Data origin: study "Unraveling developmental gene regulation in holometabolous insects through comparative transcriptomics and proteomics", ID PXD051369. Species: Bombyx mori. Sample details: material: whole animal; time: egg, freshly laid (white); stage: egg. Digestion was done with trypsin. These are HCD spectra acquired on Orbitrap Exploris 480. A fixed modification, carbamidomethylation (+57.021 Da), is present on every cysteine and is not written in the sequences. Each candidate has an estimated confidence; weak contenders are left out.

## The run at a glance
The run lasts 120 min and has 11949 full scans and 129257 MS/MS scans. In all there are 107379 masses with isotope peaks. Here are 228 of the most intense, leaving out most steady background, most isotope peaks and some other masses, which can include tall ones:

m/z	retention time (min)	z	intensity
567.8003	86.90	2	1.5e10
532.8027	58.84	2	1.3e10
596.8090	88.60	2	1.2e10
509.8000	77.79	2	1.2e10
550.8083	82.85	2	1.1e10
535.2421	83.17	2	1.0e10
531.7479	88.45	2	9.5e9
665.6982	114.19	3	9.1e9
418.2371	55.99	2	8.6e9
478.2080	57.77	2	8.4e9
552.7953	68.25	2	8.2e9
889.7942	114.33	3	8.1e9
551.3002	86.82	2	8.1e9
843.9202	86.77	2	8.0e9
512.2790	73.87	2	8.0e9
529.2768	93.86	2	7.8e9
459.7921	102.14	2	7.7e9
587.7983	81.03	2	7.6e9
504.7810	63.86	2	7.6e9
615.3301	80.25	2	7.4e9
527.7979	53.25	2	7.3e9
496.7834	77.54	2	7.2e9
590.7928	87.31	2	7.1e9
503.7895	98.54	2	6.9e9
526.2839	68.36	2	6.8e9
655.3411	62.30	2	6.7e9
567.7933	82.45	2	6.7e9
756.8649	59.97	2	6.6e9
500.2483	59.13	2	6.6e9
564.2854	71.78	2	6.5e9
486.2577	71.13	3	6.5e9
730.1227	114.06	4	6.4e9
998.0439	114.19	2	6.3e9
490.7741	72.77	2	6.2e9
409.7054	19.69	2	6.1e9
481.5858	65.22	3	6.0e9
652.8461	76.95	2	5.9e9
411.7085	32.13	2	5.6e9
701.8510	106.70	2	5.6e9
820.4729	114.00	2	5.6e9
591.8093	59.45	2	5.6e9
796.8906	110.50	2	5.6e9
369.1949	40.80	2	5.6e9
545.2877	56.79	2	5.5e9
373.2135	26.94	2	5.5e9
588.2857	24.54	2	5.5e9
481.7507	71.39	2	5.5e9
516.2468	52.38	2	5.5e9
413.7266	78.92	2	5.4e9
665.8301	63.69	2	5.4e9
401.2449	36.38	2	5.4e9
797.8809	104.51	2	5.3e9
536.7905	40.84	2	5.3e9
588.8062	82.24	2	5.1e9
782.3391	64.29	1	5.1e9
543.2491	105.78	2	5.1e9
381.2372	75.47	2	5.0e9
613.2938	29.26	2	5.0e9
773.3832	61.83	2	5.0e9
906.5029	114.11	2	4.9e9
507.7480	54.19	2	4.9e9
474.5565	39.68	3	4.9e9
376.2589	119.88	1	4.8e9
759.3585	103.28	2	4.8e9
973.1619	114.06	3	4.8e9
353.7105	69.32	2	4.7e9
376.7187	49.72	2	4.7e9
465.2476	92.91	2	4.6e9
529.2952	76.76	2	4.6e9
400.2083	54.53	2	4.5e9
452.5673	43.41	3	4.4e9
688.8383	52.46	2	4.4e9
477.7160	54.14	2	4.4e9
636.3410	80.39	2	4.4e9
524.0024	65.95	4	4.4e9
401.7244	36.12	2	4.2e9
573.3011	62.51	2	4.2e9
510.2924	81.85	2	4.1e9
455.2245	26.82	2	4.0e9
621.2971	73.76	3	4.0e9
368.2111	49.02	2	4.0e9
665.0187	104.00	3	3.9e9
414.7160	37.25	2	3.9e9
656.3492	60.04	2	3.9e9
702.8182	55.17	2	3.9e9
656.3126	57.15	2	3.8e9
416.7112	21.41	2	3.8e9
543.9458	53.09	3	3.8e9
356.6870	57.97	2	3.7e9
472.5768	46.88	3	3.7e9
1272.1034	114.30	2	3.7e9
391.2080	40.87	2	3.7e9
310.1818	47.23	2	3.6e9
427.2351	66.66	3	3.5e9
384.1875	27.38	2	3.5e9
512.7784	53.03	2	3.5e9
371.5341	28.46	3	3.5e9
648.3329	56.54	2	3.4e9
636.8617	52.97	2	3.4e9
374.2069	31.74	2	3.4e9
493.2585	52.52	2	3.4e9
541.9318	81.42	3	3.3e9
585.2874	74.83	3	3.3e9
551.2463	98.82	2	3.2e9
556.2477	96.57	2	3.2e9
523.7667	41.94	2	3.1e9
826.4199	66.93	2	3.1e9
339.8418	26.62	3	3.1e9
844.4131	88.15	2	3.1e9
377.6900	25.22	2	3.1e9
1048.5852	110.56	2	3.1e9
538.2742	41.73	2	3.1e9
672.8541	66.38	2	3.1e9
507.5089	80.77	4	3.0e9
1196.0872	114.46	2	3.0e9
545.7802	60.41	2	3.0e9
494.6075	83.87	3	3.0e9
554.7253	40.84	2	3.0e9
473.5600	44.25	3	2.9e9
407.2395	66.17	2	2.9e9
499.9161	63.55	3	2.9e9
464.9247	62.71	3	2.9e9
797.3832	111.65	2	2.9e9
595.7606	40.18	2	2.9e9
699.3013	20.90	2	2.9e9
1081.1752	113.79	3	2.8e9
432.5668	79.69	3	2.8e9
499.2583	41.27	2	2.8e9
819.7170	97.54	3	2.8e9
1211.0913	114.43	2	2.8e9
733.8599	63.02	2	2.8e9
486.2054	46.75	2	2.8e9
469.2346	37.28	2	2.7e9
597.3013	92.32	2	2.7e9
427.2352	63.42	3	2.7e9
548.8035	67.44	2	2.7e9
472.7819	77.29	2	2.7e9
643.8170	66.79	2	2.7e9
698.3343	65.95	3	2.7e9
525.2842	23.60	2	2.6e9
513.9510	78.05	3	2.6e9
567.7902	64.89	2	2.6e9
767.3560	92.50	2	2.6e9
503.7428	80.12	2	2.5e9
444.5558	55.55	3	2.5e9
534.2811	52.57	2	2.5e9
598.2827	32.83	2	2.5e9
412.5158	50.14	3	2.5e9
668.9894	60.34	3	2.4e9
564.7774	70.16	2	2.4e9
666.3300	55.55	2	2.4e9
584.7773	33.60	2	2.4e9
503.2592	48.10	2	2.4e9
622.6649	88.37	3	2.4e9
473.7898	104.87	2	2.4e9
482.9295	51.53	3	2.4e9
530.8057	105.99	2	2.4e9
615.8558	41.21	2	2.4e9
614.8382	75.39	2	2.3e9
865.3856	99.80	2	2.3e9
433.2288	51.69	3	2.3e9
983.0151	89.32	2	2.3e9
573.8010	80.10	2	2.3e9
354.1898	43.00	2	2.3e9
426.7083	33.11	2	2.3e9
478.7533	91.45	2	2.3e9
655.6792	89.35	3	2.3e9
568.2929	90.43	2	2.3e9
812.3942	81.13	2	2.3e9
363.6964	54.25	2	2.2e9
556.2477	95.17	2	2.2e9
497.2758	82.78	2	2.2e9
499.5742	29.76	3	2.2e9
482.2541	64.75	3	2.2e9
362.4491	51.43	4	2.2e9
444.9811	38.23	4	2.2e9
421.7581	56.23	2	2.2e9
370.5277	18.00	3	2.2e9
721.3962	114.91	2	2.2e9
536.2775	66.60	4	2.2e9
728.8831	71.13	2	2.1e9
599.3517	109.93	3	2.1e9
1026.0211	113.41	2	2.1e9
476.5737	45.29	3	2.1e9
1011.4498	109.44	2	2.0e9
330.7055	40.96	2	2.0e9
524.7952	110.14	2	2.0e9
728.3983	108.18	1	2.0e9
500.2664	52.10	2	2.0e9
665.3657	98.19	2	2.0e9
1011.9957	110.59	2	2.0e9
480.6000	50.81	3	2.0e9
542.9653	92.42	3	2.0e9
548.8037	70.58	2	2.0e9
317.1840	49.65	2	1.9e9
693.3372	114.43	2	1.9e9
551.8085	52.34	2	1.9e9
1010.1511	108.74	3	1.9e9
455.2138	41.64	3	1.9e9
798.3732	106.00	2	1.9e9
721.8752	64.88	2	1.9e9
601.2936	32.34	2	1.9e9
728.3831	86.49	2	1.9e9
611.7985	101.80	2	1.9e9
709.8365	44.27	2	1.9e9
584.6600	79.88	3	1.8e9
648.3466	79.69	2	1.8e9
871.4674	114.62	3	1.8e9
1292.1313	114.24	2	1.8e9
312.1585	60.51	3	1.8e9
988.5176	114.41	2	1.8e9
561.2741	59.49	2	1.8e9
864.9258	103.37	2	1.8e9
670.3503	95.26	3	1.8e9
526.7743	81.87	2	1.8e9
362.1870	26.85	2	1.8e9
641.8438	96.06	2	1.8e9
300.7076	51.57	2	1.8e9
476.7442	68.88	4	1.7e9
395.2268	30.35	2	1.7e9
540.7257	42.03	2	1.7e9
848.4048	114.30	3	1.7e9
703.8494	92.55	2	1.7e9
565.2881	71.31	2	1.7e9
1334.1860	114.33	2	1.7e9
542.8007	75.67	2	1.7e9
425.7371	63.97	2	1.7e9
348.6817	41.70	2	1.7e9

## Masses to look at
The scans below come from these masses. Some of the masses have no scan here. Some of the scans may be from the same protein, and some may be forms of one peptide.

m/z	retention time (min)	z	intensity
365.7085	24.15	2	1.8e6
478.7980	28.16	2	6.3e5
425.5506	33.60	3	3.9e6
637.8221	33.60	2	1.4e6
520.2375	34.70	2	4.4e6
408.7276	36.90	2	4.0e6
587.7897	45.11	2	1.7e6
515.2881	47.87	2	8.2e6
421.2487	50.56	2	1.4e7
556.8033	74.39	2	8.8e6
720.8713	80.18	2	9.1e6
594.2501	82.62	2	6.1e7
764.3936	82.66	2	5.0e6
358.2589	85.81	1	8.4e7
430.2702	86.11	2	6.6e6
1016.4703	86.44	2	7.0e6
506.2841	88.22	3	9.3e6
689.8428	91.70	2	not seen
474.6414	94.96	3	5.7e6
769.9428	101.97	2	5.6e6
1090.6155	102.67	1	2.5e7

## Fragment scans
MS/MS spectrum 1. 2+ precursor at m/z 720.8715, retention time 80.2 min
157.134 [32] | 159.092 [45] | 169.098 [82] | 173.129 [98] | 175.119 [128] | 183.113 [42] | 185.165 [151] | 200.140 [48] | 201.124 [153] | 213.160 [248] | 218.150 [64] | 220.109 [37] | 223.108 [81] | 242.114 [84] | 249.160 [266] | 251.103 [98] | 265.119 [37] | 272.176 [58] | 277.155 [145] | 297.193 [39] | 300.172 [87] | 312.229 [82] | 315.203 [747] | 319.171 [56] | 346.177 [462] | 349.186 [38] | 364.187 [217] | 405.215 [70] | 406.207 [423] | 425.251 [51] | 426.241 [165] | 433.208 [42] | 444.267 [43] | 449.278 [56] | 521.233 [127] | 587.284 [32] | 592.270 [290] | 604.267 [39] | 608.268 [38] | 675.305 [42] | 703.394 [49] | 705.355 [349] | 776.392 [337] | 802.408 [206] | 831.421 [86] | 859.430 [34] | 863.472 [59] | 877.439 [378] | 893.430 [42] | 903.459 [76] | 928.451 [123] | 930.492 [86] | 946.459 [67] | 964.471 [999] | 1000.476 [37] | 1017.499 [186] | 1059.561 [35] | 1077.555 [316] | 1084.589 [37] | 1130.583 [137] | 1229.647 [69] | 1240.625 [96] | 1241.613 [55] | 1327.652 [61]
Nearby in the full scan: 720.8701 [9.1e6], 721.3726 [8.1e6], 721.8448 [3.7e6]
Sequences that fit: {"LSYLSTALADSGSR": "confident, 99%"}
Fragment matches: 964.47 [y10] | 346.18 [b3-H2O] | 406.21 [y4] | 877.44 [y9] | 705.36 [y7] | 776.39 [y8] | 1077.56 [y11] | 592.27 [y6] | 249.16 [internal YL-CO] | 364.19 [b3] | 201.12 [b2] | 277.16 [internal YL] | 175.12 [y1] | 521.23 [y5] | 173.13 [a2] | 251.10 [internal SY] | 1240.63 [y12] | 223.11 [internal SY-CO] | 946.46 [y10-H2O] | 1327.65 [y13] | 319.17 [y3] | 183.11 [b2-H2O] | 859.43 [y9-H2O]

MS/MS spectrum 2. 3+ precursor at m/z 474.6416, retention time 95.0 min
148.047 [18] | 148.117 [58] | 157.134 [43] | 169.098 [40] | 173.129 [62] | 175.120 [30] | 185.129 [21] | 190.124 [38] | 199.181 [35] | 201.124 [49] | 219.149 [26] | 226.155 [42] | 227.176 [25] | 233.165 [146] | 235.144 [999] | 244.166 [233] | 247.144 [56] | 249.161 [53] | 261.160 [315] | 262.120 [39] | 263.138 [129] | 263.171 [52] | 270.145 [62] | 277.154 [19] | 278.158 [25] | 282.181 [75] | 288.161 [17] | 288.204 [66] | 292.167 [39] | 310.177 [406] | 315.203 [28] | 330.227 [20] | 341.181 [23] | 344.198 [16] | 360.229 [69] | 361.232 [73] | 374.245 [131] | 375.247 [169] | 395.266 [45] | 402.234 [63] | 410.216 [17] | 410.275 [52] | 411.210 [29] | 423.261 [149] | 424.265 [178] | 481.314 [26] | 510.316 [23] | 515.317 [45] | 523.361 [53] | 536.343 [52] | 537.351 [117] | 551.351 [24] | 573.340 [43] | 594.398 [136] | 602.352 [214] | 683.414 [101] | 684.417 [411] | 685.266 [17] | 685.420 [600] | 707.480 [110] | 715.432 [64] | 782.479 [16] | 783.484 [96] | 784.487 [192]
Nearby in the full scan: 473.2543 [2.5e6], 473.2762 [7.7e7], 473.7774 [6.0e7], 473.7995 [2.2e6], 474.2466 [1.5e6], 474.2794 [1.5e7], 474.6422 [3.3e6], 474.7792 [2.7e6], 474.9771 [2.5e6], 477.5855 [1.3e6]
Sequences that fit: {"ALKPALLISLSAPK": "confident, 99%"}
Fragment matches: 244.17 [y2] | 602.35 [y6] | 594.40 [b6] | 707.48 [b7] | 715.43 [y7] | 402.23 [y4] | 249.16 [y5-H2O²⁺] | 410.28 [b4] | 515.32 [y5] | 157.13 [a2] | 226.16 [y2-H2O] | 315.20 [y3] | 481.31 [b5] | 185.13 [b2]

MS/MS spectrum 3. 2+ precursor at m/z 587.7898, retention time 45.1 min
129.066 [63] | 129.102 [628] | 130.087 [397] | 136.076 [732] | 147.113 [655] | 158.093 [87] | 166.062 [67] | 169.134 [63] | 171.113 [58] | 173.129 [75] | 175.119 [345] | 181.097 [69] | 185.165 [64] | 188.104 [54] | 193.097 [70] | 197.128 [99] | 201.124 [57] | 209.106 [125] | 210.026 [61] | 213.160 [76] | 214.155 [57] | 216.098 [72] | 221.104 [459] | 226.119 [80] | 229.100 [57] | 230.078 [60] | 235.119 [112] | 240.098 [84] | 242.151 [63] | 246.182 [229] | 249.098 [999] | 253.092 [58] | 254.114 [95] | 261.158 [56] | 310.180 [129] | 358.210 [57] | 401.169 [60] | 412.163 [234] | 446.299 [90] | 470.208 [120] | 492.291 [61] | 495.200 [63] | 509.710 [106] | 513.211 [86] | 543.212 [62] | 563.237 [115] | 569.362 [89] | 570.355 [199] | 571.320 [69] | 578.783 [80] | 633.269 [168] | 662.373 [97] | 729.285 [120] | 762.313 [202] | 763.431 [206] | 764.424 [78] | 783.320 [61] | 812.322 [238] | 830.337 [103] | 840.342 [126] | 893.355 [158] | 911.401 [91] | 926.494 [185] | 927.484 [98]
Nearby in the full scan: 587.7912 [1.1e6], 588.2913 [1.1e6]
Sequences that fit: {"(-17.03)-QHYTTDTVVK": "confident, 99%"}
Fragment matches: 249.10 [b2] | 136.08 [imm(Y)] | 147.11 [y1] | 129.10 [y1-H2O] | 221.10 [a2] | 130.09 [y1-NH3] | 812.32 [b7-H2O] | 412.16 [b3] | 246.18 [y2] | 763.43 [y7] | 926.49 [y8] | 729.29 [b6] | 830.34 [b7] | 662.37 [y6] | 911.40 [b8-H2O] | 446.30 [y4] | 513.21 [b4] | 578.78 [precursor-H2O²⁺] | 173.13 [internal TV-CO] | 495.20 [b4-H2O] | 201.12 [internal TV]

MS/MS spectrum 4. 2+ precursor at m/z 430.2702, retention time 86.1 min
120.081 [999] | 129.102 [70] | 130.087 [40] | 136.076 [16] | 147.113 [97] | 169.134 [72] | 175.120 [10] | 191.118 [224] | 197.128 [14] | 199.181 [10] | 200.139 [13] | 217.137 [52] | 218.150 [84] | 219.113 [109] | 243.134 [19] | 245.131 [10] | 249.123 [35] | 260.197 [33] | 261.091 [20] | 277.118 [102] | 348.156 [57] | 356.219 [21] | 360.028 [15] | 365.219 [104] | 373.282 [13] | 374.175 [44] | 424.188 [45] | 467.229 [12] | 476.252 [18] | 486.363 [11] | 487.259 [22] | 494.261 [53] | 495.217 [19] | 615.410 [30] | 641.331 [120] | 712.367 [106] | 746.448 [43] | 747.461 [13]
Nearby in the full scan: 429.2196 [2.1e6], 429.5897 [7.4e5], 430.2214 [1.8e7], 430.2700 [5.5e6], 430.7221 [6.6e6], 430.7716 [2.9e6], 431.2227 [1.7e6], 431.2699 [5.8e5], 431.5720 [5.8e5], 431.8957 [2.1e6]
Sequences that fit: {"IMEILIK": "confident, 99%"}
Fragment matches: 365.22 [y6-NH3²⁺] | 147.11 [y1] | 129.10 [y1-H2O] | 217.14 [a2] | 374.18 [b3] | 746.45 [y6] | 130.09 [y1-NH3] | 260.20 [y2] | 615.41 [y5] | 487.26 [b4] | 373.28 [y3] | 486.36 [y4] | 245.13 [b2]

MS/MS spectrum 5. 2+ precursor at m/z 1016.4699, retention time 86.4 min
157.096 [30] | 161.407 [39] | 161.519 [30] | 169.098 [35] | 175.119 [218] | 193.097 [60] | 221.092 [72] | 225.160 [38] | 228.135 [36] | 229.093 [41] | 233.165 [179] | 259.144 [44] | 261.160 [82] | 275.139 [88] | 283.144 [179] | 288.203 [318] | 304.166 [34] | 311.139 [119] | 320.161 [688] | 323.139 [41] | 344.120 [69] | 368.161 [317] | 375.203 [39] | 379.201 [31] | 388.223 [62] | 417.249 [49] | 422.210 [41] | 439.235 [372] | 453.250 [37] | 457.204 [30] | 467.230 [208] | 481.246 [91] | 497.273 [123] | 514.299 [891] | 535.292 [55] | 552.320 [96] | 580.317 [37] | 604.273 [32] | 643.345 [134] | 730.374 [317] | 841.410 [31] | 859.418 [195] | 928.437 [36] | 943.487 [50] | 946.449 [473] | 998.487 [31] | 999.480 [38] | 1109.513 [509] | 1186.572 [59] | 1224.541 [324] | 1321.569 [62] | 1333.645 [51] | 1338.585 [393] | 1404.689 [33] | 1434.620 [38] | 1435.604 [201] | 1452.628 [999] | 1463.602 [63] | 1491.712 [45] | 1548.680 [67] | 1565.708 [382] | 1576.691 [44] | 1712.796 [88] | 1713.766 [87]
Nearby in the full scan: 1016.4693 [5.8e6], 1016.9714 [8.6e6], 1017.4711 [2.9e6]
Sequences that fit: {"VGYFINNDYSESEPELR": "confident, 99%"}
Fragment matches: 1452.63 [y12] | 514.30 [y4] | 320.16 [b3] | 1109.51 [y9] | 946.45 [y8] | 1338.59 [y11] | 1565.71 [y13] | 439.24 [a4] | 1224.54 [y10] | 288.20 [y2] | 730.37 [y6] | 368.16 [internal GYF] | 175.12 [y1] | 467.23 [b4] | 1435.60 [y12-NH3] | 859.42 [y7] | 283.14 [internal YF-CO] | 233.17 [internal FI-CO] | 643.35 [y5] | 497.27 [y4-NH3] | 311.14 [internal YF] | 552.32 [a5] | 481.25 [internal GYFI] | 261.16 [internal FI] | 221.09 [internal GY] | 344.12 [internal NND] | 1548.68 [y13-NH3] | 193.10 [internal GY-CO] | 417.25 [y3] | 229.09 [internal NN] | 375.20 [internal FIN] | 1434.62 [y12-H2O] | 580.32 [b5] | 228.14 [internal IN] | 928.44 [y8-H2O] | 841.41 [y7-H2O] | 157.10 [b2] | 457.20 [internal INND]

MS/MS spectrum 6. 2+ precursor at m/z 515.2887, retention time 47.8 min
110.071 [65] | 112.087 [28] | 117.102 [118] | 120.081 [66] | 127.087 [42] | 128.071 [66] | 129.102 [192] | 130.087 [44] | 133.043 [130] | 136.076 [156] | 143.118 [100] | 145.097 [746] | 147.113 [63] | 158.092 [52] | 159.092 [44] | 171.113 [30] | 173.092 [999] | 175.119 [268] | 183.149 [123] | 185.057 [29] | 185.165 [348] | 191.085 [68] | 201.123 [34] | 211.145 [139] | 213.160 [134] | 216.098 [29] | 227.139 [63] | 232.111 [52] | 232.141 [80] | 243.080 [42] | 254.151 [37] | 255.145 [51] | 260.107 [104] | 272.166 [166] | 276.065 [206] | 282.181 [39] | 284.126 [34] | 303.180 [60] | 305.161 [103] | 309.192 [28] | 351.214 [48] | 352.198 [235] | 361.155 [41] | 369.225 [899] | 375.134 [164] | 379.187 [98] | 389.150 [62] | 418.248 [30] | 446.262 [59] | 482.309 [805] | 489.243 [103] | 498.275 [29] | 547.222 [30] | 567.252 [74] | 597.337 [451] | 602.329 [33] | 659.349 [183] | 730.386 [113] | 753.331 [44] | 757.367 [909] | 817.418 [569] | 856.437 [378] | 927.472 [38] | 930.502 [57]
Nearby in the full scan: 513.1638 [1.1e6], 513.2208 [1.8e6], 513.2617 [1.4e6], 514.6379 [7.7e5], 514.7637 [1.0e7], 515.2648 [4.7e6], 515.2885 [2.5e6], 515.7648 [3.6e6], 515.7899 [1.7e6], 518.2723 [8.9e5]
Sequences that fit: {"VLSAGLGEQR": "confident, 99%"}
Fragment matches: 817.42 [y8] | 185.17 [a2] | 175.12 [y1] | 659.35 [y6] | 213.16 [b2] | 730.39 [y7] | 489.24 [y4] | 303.18 [y2] | 930.50 [y9] | 158.09 [y1-NH3] | 282.18 [b3-H2O] | 602.33 [y5] | 112.09 [imm(R-NH3)]
Probably co-isolated: TAVCDIPPR/2 at m/z 514.76, with 173.09 [b2] | 369.23 [y3] | 482.31 [y4] | 547.22 [b5] | 597.34 [y5] | 757.37 [y6] | 856.44 [y7] | 927.47 [y8]

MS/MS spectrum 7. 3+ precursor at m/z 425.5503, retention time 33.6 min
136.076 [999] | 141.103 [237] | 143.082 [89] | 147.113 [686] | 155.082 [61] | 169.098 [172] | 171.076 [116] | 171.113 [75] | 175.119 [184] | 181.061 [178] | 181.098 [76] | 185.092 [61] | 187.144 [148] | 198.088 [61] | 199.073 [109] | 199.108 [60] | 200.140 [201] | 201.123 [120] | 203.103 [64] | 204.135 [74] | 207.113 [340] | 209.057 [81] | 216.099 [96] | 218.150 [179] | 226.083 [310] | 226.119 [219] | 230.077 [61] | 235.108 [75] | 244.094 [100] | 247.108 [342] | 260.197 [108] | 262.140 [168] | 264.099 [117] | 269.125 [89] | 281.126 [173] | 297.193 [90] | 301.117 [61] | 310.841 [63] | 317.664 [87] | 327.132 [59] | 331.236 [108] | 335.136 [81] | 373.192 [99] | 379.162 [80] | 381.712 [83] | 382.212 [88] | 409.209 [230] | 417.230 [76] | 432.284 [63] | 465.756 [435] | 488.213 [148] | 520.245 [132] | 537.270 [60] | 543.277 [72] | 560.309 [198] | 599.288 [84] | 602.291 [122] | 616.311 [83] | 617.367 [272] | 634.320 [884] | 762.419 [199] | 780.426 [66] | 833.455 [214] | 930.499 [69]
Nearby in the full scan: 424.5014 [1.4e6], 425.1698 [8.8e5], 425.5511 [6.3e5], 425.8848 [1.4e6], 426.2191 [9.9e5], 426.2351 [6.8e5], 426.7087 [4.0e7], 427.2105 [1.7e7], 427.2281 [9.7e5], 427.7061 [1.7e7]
Sequences that fit: {"ENTPAKPQFDK": "confident, 99%"}
Fragment matches: 634.32 [y5] | 147.11 [y1] | 465.76 [y8²⁺] | 226.08 [b2-H2O] | 409.21 [y3] | 833.46 [y7] | 762.42 [y6] | 262.14 [y2] | 488.21 [internal PQFD] | 520.25 [y4-NH3] | 244.09 [b2] | 216.10 [a2] | 297.19 [internal PAK] | 317.66 [y5²⁺] | 381.71 [y6²⁺] | 616.31 [y5-H2O] | 417.23 [y7²⁺] | 930.50 [y8] | 310.84 [y8³⁺] | 537.27 [y4] | 327.13 [b3-H2O]

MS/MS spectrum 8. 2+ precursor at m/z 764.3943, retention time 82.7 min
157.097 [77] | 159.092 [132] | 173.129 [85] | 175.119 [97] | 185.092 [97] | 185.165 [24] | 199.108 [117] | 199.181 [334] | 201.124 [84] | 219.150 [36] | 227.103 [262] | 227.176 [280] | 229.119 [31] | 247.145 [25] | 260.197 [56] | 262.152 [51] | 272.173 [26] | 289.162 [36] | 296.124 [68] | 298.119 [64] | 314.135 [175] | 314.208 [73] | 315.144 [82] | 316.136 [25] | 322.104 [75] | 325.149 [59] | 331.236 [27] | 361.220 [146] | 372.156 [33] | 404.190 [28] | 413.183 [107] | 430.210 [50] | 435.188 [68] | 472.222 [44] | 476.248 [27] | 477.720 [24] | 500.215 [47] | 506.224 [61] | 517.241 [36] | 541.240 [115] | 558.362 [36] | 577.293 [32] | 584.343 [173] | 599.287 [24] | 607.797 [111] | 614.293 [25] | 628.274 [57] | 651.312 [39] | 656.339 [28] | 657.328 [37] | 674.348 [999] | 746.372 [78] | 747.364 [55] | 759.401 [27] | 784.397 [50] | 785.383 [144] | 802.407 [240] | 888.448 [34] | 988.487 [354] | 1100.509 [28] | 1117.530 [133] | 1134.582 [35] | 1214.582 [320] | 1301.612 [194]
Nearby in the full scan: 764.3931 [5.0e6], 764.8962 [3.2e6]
Sequences that fit: {"LLSPEWQPTDVSR": "confident, 99%"}
Fragment matches: 674.35 [y6] | 988.49 [y8] | 199.18 [a2] | 1214.58 [y10] | 227.18 [b2] | 227.10 [internal PE] | 802.41 [y7] | 1301.61 [y11] | 314.14 [internal SPE] | 361.22 [y3] | 785.38 [y7-NH3] | 1117.53 [y9] | 159.09 [imm(W)] | 199.11 [internal PT] | 541.24 [internal PEWQ] | 607.80 [y10²⁺] | 413.18 [internal PEW] | 185.09 [internal SP] | 175.12 [y1] | 173.13 [internal LS-CO] | 201.12 [internal LS] | 315.14 [internal WQ] | 157.10 [internal SP-CO] | 314.21 [b3] | 296.12 [internal SPE-H2O] | 262.15 [y2] | 784.40 [y7-H2O] | 500.22 [internal SPEW] | 651.31 [y11²⁺] | 657.33 [y6-NH3] | 577.29 [y5] | 656.34 [y6-H2O] | 1100.51 [y9-NH3] | 476.25 [y4] | 599.29 [y10-NH3²⁺]

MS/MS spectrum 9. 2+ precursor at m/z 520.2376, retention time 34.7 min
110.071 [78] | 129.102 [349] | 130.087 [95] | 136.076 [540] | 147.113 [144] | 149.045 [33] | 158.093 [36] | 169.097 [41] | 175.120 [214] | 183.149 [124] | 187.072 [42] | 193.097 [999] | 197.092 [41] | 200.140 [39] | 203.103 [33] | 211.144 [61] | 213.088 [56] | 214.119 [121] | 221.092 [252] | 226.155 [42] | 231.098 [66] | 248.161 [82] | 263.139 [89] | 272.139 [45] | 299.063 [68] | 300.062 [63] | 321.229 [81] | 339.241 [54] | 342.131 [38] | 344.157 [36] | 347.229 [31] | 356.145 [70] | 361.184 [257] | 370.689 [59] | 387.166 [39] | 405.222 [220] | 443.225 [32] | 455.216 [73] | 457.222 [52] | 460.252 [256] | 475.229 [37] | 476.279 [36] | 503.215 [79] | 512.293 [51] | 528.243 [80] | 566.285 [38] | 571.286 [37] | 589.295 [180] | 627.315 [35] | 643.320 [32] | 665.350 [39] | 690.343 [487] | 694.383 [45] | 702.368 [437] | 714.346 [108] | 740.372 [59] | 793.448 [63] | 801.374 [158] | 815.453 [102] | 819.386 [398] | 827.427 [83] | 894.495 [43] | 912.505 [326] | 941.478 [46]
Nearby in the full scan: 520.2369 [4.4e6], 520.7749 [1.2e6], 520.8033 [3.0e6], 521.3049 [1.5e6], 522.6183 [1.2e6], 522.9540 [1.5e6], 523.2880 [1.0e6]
Sequences that fit: {"GYETEVGER": "confident, 99%"}
Fragment matches: 193.10 [a2] | 136.08 [imm(Y)] | 690.34 [y6] | 819.39 [y7] | 361.18 [y3] | 460.25 [y4] | 221.09 [b2] | 175.12 [y1] | 589.30 [y5] | 801.37 [y7-H2O] | 231.10 [internal ET] | 213.09 [internal ET-H2O] | 187.07 [internal GE] | 571.29 [y5-H2O] | 158.09 [y1-NH3] | 344.16 [y3-NH3] | 203.10 [internal ET-CO] | 443.23 [y4-NH3]
Probably co-isolated: KPLPEEVTK/2 at m/z 520.80, with 147.11 [y1] | 226.16 [b2] | 248.16 [y2] | 339.24 [b3] | 347.23 [y3] | 694.38 [b6] | 702.37 [y6] | 793.45 [b7] | 815.45 [y7] | 894.50 [b8] | 912.51 [y8]

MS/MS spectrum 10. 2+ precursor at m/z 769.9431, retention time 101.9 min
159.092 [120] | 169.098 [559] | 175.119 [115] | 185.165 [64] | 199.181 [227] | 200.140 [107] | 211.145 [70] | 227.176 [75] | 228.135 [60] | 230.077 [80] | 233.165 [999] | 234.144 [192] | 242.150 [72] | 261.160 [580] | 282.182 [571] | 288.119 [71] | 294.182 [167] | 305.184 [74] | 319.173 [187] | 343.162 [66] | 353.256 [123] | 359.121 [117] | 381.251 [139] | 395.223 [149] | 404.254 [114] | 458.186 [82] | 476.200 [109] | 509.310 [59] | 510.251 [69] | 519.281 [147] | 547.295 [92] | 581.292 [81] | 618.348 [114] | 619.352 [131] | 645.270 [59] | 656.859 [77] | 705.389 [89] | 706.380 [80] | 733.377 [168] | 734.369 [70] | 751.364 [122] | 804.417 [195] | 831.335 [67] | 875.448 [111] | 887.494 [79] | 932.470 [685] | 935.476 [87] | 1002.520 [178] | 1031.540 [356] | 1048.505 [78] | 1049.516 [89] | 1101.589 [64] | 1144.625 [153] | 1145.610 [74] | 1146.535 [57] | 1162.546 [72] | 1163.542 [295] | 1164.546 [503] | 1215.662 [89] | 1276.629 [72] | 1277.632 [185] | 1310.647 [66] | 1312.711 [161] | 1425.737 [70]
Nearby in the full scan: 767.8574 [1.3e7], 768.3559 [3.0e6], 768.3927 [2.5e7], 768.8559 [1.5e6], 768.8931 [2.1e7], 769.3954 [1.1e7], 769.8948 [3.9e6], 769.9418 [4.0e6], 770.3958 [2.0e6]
Sequences that fit: {"LIPALVGAAGELESAK": "confident, 99%"}
Fragment matches: 932.47 [y10] | 282.18 [internal IPA] | 1031.54 [y11] | 199.18 [a2] | 804.42 [y8] | 733.38 [y7] | 1312.71 [y14] | 1144.63 [y12] | 381.25 [internal PALV] | 875.45 [y9] | 200.14 [y2-H2O] | 1215.66 [y13] | 656.86 [y14²⁺] | 227.18 [b2] | 305.18 [y3] | 288.12 [internal ESA] | 228.14 [internal VGA] | 509.31 [internal PALVGA]

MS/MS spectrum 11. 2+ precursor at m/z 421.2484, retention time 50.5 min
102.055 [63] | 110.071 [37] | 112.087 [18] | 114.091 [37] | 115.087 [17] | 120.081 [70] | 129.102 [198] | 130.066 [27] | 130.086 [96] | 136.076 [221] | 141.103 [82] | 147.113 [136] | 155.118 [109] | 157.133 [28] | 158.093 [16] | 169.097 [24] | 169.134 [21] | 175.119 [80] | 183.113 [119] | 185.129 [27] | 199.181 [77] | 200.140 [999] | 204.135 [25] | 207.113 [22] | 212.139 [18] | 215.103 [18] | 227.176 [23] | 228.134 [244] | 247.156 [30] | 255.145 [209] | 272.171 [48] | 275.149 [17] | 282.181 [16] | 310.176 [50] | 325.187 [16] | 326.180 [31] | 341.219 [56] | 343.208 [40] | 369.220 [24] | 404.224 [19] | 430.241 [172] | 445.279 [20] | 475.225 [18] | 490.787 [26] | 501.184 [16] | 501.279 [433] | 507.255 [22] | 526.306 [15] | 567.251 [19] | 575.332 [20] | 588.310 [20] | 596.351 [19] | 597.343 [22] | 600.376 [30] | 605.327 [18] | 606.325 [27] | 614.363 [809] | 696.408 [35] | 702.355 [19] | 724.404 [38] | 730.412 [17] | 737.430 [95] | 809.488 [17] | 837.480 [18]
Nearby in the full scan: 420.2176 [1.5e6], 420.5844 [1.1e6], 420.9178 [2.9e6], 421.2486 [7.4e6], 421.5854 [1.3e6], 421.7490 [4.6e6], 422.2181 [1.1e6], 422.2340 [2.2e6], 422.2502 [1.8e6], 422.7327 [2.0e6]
Sequences that fit: {"NILASAPR": "confident, 99%"}
Fragment matches: 200.14 [a2] | 614.36 [y6] | 501.28 [y5] | 228.13 [b2] | 255.15 [y2-NH3] | 430.24 [y4] | 141.10 [internal AP-CO] | 175.12 [y1] | 199.18 [internal IL-CO] | 341.22 [b3] | 272.17 [y2] | 343.21 [y3] | 326.18 [y3-NH3] | 157.13 [internal LA-CO] | 185.13 [internal LA] | 169.10 [internal AP] | 227.18 [internal IL] | 207.11 [y4-NH3²⁺] | 596.35 [y6-H2O] | 112.09 [imm(R-NH3)] | 158.09 [y1-NH3]

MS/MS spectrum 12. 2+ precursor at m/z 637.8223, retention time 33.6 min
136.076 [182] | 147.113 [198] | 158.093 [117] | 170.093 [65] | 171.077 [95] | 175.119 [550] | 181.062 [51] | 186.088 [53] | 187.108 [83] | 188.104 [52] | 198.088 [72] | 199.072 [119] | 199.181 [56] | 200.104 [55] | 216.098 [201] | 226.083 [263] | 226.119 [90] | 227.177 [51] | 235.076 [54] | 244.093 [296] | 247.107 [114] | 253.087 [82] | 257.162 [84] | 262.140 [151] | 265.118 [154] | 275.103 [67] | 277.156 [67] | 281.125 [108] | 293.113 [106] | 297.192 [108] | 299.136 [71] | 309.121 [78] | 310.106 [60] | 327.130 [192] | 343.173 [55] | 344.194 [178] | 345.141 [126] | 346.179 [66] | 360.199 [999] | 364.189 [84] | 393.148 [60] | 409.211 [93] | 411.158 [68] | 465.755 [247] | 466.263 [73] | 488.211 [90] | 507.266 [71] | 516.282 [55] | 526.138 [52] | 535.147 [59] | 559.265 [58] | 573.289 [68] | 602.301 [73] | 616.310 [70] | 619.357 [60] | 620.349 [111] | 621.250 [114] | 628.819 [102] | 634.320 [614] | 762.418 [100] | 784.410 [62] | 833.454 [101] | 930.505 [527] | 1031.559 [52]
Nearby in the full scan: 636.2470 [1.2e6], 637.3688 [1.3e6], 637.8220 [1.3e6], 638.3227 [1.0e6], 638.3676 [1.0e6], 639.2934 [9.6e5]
The same neutral mass as scan 7, in a different charge state and at about the same time. Recurring here: scan 7's y1, y2, y3, y5, y6, y7, y8 and y8²⁺.
Sequences that fit: {"ENTPAKPQFDK": "confident, 99%"}
Fragment matches: 634.32 [y5] | 930.51 [y8] | 244.09 [b2] | 226.08 [b2-H2O] | 465.76 [y8²⁺] | 216.10 [a2] | 147.11 [y1] | 327.13 [b3-H2O] | 262.14 [y2] | 345.14 [b3] | 297.19 [internal PAK] | 628.82 [precursor-H2O²⁺] | 833.45 [y7] | 762.42 [y6] | 409.21 [y3] | 226.12 [internal PQ] | 488.21 [internal PQFD] | 616.31 [y5-H2O] | 516.28 [y9²⁺] | 1031.56 [y9]

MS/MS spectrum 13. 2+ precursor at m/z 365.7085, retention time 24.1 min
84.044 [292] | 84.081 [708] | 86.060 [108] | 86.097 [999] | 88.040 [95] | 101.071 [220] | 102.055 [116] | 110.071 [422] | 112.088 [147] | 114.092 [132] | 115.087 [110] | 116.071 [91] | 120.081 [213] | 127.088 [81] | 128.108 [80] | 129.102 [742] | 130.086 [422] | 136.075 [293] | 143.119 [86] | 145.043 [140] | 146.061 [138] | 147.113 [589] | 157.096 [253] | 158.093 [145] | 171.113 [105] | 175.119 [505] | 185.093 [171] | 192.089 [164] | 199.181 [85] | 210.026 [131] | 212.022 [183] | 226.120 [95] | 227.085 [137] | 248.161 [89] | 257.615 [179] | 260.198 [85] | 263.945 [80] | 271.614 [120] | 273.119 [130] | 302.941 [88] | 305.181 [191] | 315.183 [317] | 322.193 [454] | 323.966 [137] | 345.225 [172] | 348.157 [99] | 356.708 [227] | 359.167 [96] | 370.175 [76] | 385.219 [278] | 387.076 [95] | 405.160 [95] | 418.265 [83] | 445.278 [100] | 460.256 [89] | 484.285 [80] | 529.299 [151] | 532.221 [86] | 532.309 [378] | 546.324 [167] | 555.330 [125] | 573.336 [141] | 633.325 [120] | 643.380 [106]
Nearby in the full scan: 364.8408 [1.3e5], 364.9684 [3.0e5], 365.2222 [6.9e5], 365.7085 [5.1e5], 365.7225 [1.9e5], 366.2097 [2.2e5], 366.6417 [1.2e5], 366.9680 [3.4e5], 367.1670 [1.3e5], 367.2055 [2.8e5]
Sequences that fit: {"SPQLGTK": "confident, 99%"}
Fragment matches: 86.10 [imm(L/I)] | 129.10 [y1-H2O] | 84.08 [imm(K-NH3)] | 147.11 [y1] | 322.19 [y6²⁺] | 130.09 [y1-NH3] | 84.04 [imm(Q-NH3)] | 157.10 [a2] | 356.71 [precursor-H2O²⁺] | 101.07 [imm(Q)] | 305.18 [y3] | 185.09 [b2] | 546.32 [y5] | 529.30 [y5-NH3] | 643.38 [y6] | 248.16 [y2] | 418.27 [y4]

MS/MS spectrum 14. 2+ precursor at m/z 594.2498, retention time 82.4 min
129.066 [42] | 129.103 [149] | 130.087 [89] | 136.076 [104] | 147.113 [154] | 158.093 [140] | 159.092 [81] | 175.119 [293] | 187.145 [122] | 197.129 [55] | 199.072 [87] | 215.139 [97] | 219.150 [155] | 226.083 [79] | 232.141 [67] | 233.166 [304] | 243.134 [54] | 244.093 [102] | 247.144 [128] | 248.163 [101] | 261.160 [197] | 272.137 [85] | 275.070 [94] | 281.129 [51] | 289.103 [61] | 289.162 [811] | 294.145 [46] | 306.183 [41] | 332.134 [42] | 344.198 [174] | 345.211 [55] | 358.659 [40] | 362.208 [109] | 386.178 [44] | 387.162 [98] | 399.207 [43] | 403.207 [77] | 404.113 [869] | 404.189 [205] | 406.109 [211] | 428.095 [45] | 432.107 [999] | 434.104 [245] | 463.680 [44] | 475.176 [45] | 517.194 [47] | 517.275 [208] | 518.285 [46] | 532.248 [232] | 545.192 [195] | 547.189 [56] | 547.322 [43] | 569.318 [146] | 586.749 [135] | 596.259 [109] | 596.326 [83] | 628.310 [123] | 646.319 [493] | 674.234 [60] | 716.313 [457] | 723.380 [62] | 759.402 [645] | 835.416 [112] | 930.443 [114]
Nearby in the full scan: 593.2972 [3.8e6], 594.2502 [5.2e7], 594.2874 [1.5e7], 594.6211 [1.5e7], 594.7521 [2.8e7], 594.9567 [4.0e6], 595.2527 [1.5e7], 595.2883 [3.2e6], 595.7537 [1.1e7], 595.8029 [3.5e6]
Sequences that fit: no peptide assigned

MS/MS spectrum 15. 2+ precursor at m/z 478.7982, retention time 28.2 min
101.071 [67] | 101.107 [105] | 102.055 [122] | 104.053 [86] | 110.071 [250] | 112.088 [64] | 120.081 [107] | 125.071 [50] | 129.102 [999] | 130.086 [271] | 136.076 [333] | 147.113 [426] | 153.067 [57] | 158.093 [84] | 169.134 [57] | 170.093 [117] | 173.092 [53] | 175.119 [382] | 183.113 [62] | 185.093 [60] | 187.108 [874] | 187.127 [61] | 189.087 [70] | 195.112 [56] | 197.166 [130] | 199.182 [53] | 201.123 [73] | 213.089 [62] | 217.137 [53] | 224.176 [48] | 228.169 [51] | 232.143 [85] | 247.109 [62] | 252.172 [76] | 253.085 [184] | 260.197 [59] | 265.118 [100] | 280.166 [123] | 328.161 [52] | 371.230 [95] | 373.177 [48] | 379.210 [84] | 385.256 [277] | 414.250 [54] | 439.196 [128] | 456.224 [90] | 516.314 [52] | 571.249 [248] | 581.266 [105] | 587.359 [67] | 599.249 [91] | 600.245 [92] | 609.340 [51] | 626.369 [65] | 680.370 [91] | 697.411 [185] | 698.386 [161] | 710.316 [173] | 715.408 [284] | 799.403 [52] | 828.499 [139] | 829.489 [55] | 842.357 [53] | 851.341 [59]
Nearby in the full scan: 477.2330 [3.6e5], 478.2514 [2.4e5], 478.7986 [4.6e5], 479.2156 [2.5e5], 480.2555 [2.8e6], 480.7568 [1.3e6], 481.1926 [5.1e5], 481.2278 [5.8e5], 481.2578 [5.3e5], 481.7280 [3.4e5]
Sequences that fit: {"KIQAANAIK": "confident, 99%"}
Fragment matches: 129.10 [y1-H2O] | 147.11 [y1] | 715.41 [y7] | 130.09 [y1-NH3] | 697.41 [b7] | 698.39 [y7-NH3] | 828.50 [y8] | 101.11 [a1] | 680.37 [b7-NH3] | 101.07 [imm(Q)] | 587.36 [y6] | 626.37 [b6] | 260.20 [y2] | 328.16 [internal AANA] | 516.31 [y5] | 609.34 [b6-NH3] | 224.18 [b2-H2O]
Probably co-isolated: RPSDDPLR/2 at m/z 478.25, with 175.12 [y1] | 385.26 [y3] | 456.22 [b4] | 571.25 [b5] | 799.40 [y7]

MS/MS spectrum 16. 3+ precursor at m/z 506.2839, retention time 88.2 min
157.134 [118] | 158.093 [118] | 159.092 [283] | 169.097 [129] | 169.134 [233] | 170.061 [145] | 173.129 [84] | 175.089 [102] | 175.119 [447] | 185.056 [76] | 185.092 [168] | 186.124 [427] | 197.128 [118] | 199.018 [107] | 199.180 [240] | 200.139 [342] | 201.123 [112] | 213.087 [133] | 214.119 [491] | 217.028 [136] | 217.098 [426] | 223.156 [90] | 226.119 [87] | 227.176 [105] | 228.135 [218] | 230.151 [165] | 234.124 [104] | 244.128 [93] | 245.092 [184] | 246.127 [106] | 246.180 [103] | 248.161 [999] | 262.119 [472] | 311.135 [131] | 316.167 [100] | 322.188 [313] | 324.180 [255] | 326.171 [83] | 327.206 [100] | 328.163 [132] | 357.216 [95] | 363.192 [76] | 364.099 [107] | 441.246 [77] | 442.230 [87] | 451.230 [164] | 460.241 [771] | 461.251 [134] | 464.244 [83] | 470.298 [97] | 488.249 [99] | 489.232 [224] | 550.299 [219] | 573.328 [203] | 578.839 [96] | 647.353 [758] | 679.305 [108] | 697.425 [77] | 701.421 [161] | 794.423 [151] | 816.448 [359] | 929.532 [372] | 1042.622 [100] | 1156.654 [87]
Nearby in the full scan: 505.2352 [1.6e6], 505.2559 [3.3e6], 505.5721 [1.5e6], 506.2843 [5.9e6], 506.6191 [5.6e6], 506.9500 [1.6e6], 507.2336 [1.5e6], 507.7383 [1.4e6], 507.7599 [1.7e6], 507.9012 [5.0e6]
Sequences that fit: {"FNVNIIDKLPDTK": "confident, 99%"}
Fragment matches: 248.16 [y2] | 460.24 [y4] | 262.12 [b2] | 929.53 [y8] | 816.45 [y7] | 573.33 [y5] | 245.09 [b2-NH3] | 230.15 [y2-H2O] | 701.42 [y6] | 328.16 [internal NVN] | 234.12 [a2] | 327.21 [internal VNI] | 1042.62 [y9] | 470.30 [internal IIDK] | 578.84 [y10²⁺] | 357.22 [internal IDK] | 1156.65 [y10] | 442.23 [y4-H2O] | 326.17 [internal LPD] | 441.25 [internal NVNI] | 363.19 [y3]

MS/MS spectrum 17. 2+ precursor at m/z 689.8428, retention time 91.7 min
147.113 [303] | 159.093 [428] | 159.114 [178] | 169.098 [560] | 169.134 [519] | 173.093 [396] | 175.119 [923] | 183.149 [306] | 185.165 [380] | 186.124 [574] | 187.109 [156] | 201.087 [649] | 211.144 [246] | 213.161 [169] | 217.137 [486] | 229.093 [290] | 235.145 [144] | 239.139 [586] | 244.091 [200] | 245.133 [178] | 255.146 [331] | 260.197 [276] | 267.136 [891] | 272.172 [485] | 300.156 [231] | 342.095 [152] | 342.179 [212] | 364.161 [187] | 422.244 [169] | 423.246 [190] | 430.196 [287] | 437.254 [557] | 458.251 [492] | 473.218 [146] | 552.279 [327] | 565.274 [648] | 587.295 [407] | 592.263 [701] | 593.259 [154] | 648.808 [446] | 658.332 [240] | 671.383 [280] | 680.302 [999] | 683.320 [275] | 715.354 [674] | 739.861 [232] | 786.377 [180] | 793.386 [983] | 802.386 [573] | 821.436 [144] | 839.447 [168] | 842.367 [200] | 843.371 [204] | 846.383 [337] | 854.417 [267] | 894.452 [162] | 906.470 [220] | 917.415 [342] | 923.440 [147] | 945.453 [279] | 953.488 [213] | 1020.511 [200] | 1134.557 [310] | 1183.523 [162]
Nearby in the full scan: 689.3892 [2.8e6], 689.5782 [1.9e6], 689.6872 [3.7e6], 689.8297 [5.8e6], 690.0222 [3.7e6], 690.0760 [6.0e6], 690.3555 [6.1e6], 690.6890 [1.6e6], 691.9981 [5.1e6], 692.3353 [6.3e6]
Sequences that fit: {"LMNNLLN(+0.98)GAFDR": "confident, 99%"}
Fragment matches: 680.30 [y6] | 793.39 [y7] | 175.12 [y1] | 565.27 [y5] | 217.14 [a2] | 1134.56 [y10] | 854.42 [b8-NH3] | 906.47 [y8] | 342.18 [internal NNL] | 244.09 [internal N(+0.98)GA] | 1020.51 [y9] | 245.13 [b2] | 473.22 [b4]

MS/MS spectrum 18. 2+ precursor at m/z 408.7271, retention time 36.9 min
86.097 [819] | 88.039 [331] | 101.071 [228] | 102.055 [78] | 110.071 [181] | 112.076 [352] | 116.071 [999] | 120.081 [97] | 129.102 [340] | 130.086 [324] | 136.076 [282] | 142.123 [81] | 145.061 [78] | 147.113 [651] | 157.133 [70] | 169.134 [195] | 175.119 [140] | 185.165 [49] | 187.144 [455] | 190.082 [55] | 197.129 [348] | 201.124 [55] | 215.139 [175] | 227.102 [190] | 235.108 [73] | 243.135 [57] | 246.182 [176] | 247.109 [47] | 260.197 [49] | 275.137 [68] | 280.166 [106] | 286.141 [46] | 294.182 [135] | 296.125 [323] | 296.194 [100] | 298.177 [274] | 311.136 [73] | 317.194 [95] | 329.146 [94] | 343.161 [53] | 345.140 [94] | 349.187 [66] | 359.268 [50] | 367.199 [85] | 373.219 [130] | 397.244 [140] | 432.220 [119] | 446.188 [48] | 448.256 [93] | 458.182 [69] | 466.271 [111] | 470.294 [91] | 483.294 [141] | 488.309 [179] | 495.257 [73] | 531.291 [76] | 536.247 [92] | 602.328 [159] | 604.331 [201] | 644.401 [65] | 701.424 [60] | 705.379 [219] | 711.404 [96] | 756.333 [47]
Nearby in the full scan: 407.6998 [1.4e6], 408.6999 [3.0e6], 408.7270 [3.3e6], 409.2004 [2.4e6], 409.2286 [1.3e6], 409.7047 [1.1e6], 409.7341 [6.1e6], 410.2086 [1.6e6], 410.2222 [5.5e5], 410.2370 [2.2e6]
Sequences that fit: {"QAEEVLK": "doubtful, 35%"}
Fragment matches: 86.10 [imm(L/I)] | 147.11 [y1] | 129.10 [y1-H2O] | 130.09 [y1-NH3] | 101.07 [a1] | 488.31 [y4] | 329.15 [b3] | 470.29 [y4-H2O] | 102.06 [imm(E)] | 311.14 [b3-H2O] | 359.27 [y3] | 260.20 [y2]

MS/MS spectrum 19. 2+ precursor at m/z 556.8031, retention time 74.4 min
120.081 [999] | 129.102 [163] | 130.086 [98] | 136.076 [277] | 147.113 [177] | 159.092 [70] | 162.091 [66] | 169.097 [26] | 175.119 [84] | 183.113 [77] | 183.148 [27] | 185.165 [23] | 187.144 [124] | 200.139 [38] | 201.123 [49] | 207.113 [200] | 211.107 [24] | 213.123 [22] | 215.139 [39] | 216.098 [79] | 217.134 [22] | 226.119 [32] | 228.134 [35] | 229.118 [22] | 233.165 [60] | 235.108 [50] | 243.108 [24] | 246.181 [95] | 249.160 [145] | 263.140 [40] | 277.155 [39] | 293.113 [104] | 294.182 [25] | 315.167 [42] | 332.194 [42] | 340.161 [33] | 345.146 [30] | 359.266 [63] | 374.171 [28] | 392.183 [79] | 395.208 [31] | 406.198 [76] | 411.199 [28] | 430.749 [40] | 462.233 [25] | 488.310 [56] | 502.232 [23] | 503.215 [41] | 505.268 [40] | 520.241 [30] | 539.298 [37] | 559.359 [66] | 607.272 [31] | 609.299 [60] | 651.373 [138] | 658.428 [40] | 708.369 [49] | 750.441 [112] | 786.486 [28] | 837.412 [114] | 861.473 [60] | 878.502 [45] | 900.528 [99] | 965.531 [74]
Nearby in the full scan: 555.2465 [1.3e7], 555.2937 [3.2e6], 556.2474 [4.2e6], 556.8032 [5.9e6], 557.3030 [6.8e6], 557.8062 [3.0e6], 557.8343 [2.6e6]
Sequences that fit: {"FSQVYEIVK": "confident, 99%"}
Fragment matches: 120.08 [imm(F)] | 136.08 [imm(Y)] | 207.11 [a2] | 147.11 [y1] | 129.10 [y1-H2O] | 651.37 [y5] | 750.44 [y6] | 293.11 [internal YE] | 130.09 [y1-NH3] | 246.18 [y2] | 216.10 [internal SQ] | 392.18 [internal VYE] | 406.20 [internal YEI] | 965.53 [y8] | 359.27 [y3] | 861.47 [y7-NH3] | 488.31 [y4] | 235.11 [b2] | 878.50 [y7] | 315.17 [internal SQV] | 430.75 [y7-H2O²⁺] | 505.27 [internal VYEI] | 263.14 [internal VY] | 200.14 [internal QV-CO] | 228.13 [internal QV] | 520.24 [internal QVYE] | 374.17 [internal VYE-H2O] | 462.23 [b4]

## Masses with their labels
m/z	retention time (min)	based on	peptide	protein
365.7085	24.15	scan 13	SPQLGTK	Proteasome-associated protein ECM29-like protein (A0A8R2R823)
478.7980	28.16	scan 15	KIQAANAIK	Proteasome-associated protein ECM29-like protein (A0A8R2R823)
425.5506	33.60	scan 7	ENTPAKPQFDK	Histone chaperone asf1 (A0A8R1WJF0)
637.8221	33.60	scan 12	ENTPAKPQFDK	Histone chaperone asf1 (A0A8R1WJF0)
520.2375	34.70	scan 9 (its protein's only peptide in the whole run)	GYETEVGER	Iron-sulfur clusters transporter ABCB7, mitochondrial (A0A8R2ALV4) (rests on one peptide)
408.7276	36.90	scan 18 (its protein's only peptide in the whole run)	QAEEVLK (only a guess)	ABC-type xenobiotic transporter (A0A8R2AQA6), if the peptide is right (rests on one peptide)
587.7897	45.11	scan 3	(-17.03)-QHYTTDTVVK	Proteasome-associated protein ECM29-like protein (A0A8R2R823)
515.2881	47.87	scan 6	VLSAGLGEQR	Proteasome-associated protein ECM29-like protein (A0A8R2R823)
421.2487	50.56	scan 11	NILASAPR	Histone chaperone asf1 (A0A8R1WJF0)
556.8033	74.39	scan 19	FSQVYEIVK	Proteasome-associated protein ECM29-like protein (A0A8R2R823)
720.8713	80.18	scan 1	LSYLSTALADSGSR	Proteasome-associated protein ECM29-like protein (A0A8R2R823)
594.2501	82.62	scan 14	unknown	-
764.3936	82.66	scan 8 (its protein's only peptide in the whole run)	LLSPEWQPTDVSR	Dynactin subunit 4 (A0A8R1WQM1) (rests on one peptide)
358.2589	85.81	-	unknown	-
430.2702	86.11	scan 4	IMEILIK	Proteasome-associated protein ECM29-like protein (A0A8R2R823)
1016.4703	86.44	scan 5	VGYFINNDYSESEPELR	Histone chaperone asf1 (A0A8R1WJF0)
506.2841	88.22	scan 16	FNVNIIDKLPDTK	NAD(P)H-hydrate epimerase (A0A8R1WFV6)
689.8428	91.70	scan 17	LMNNLLN(+0.98)GAFDR	Proteasome-associated protein ECM29-like protein (A0A8R2R823)
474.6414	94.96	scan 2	ALKPALLISLSAPK	NAD(P)H-hydrate epimerase (A0A8R1WFV6)
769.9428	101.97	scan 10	LIPALVGAAGELESAK	Proteasome-associated protein ECM29-like protein (A0A8R2R823)
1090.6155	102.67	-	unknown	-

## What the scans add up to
- Scans 1, 3, 4, 6, 10, 13, 15, 17 and 19: 9 peptides of Proteasome-associated protein ECM29-like protein (A0A8R2R823). These scans cover residues 1347-1376, 1389-1398, 1421-1427, 1452-1463, 1588-1596, 1601-1610, 1692-1700 and 1843-1849 of its 1897 residues.
- Scans 2 and 16: 2 peptides of NAD(P)H-hydrate epimerase (A0A8R1WFV6). These scans cover residues 135-147 and 207-220 of its 266 residues.
- Scans 5, 7, 11 and 12: 3 peptides of Histone chaperone asf1 (101742242, A0A8R1WJF0). These scans cover residues 109-136 and 140-147 of its 216 residues.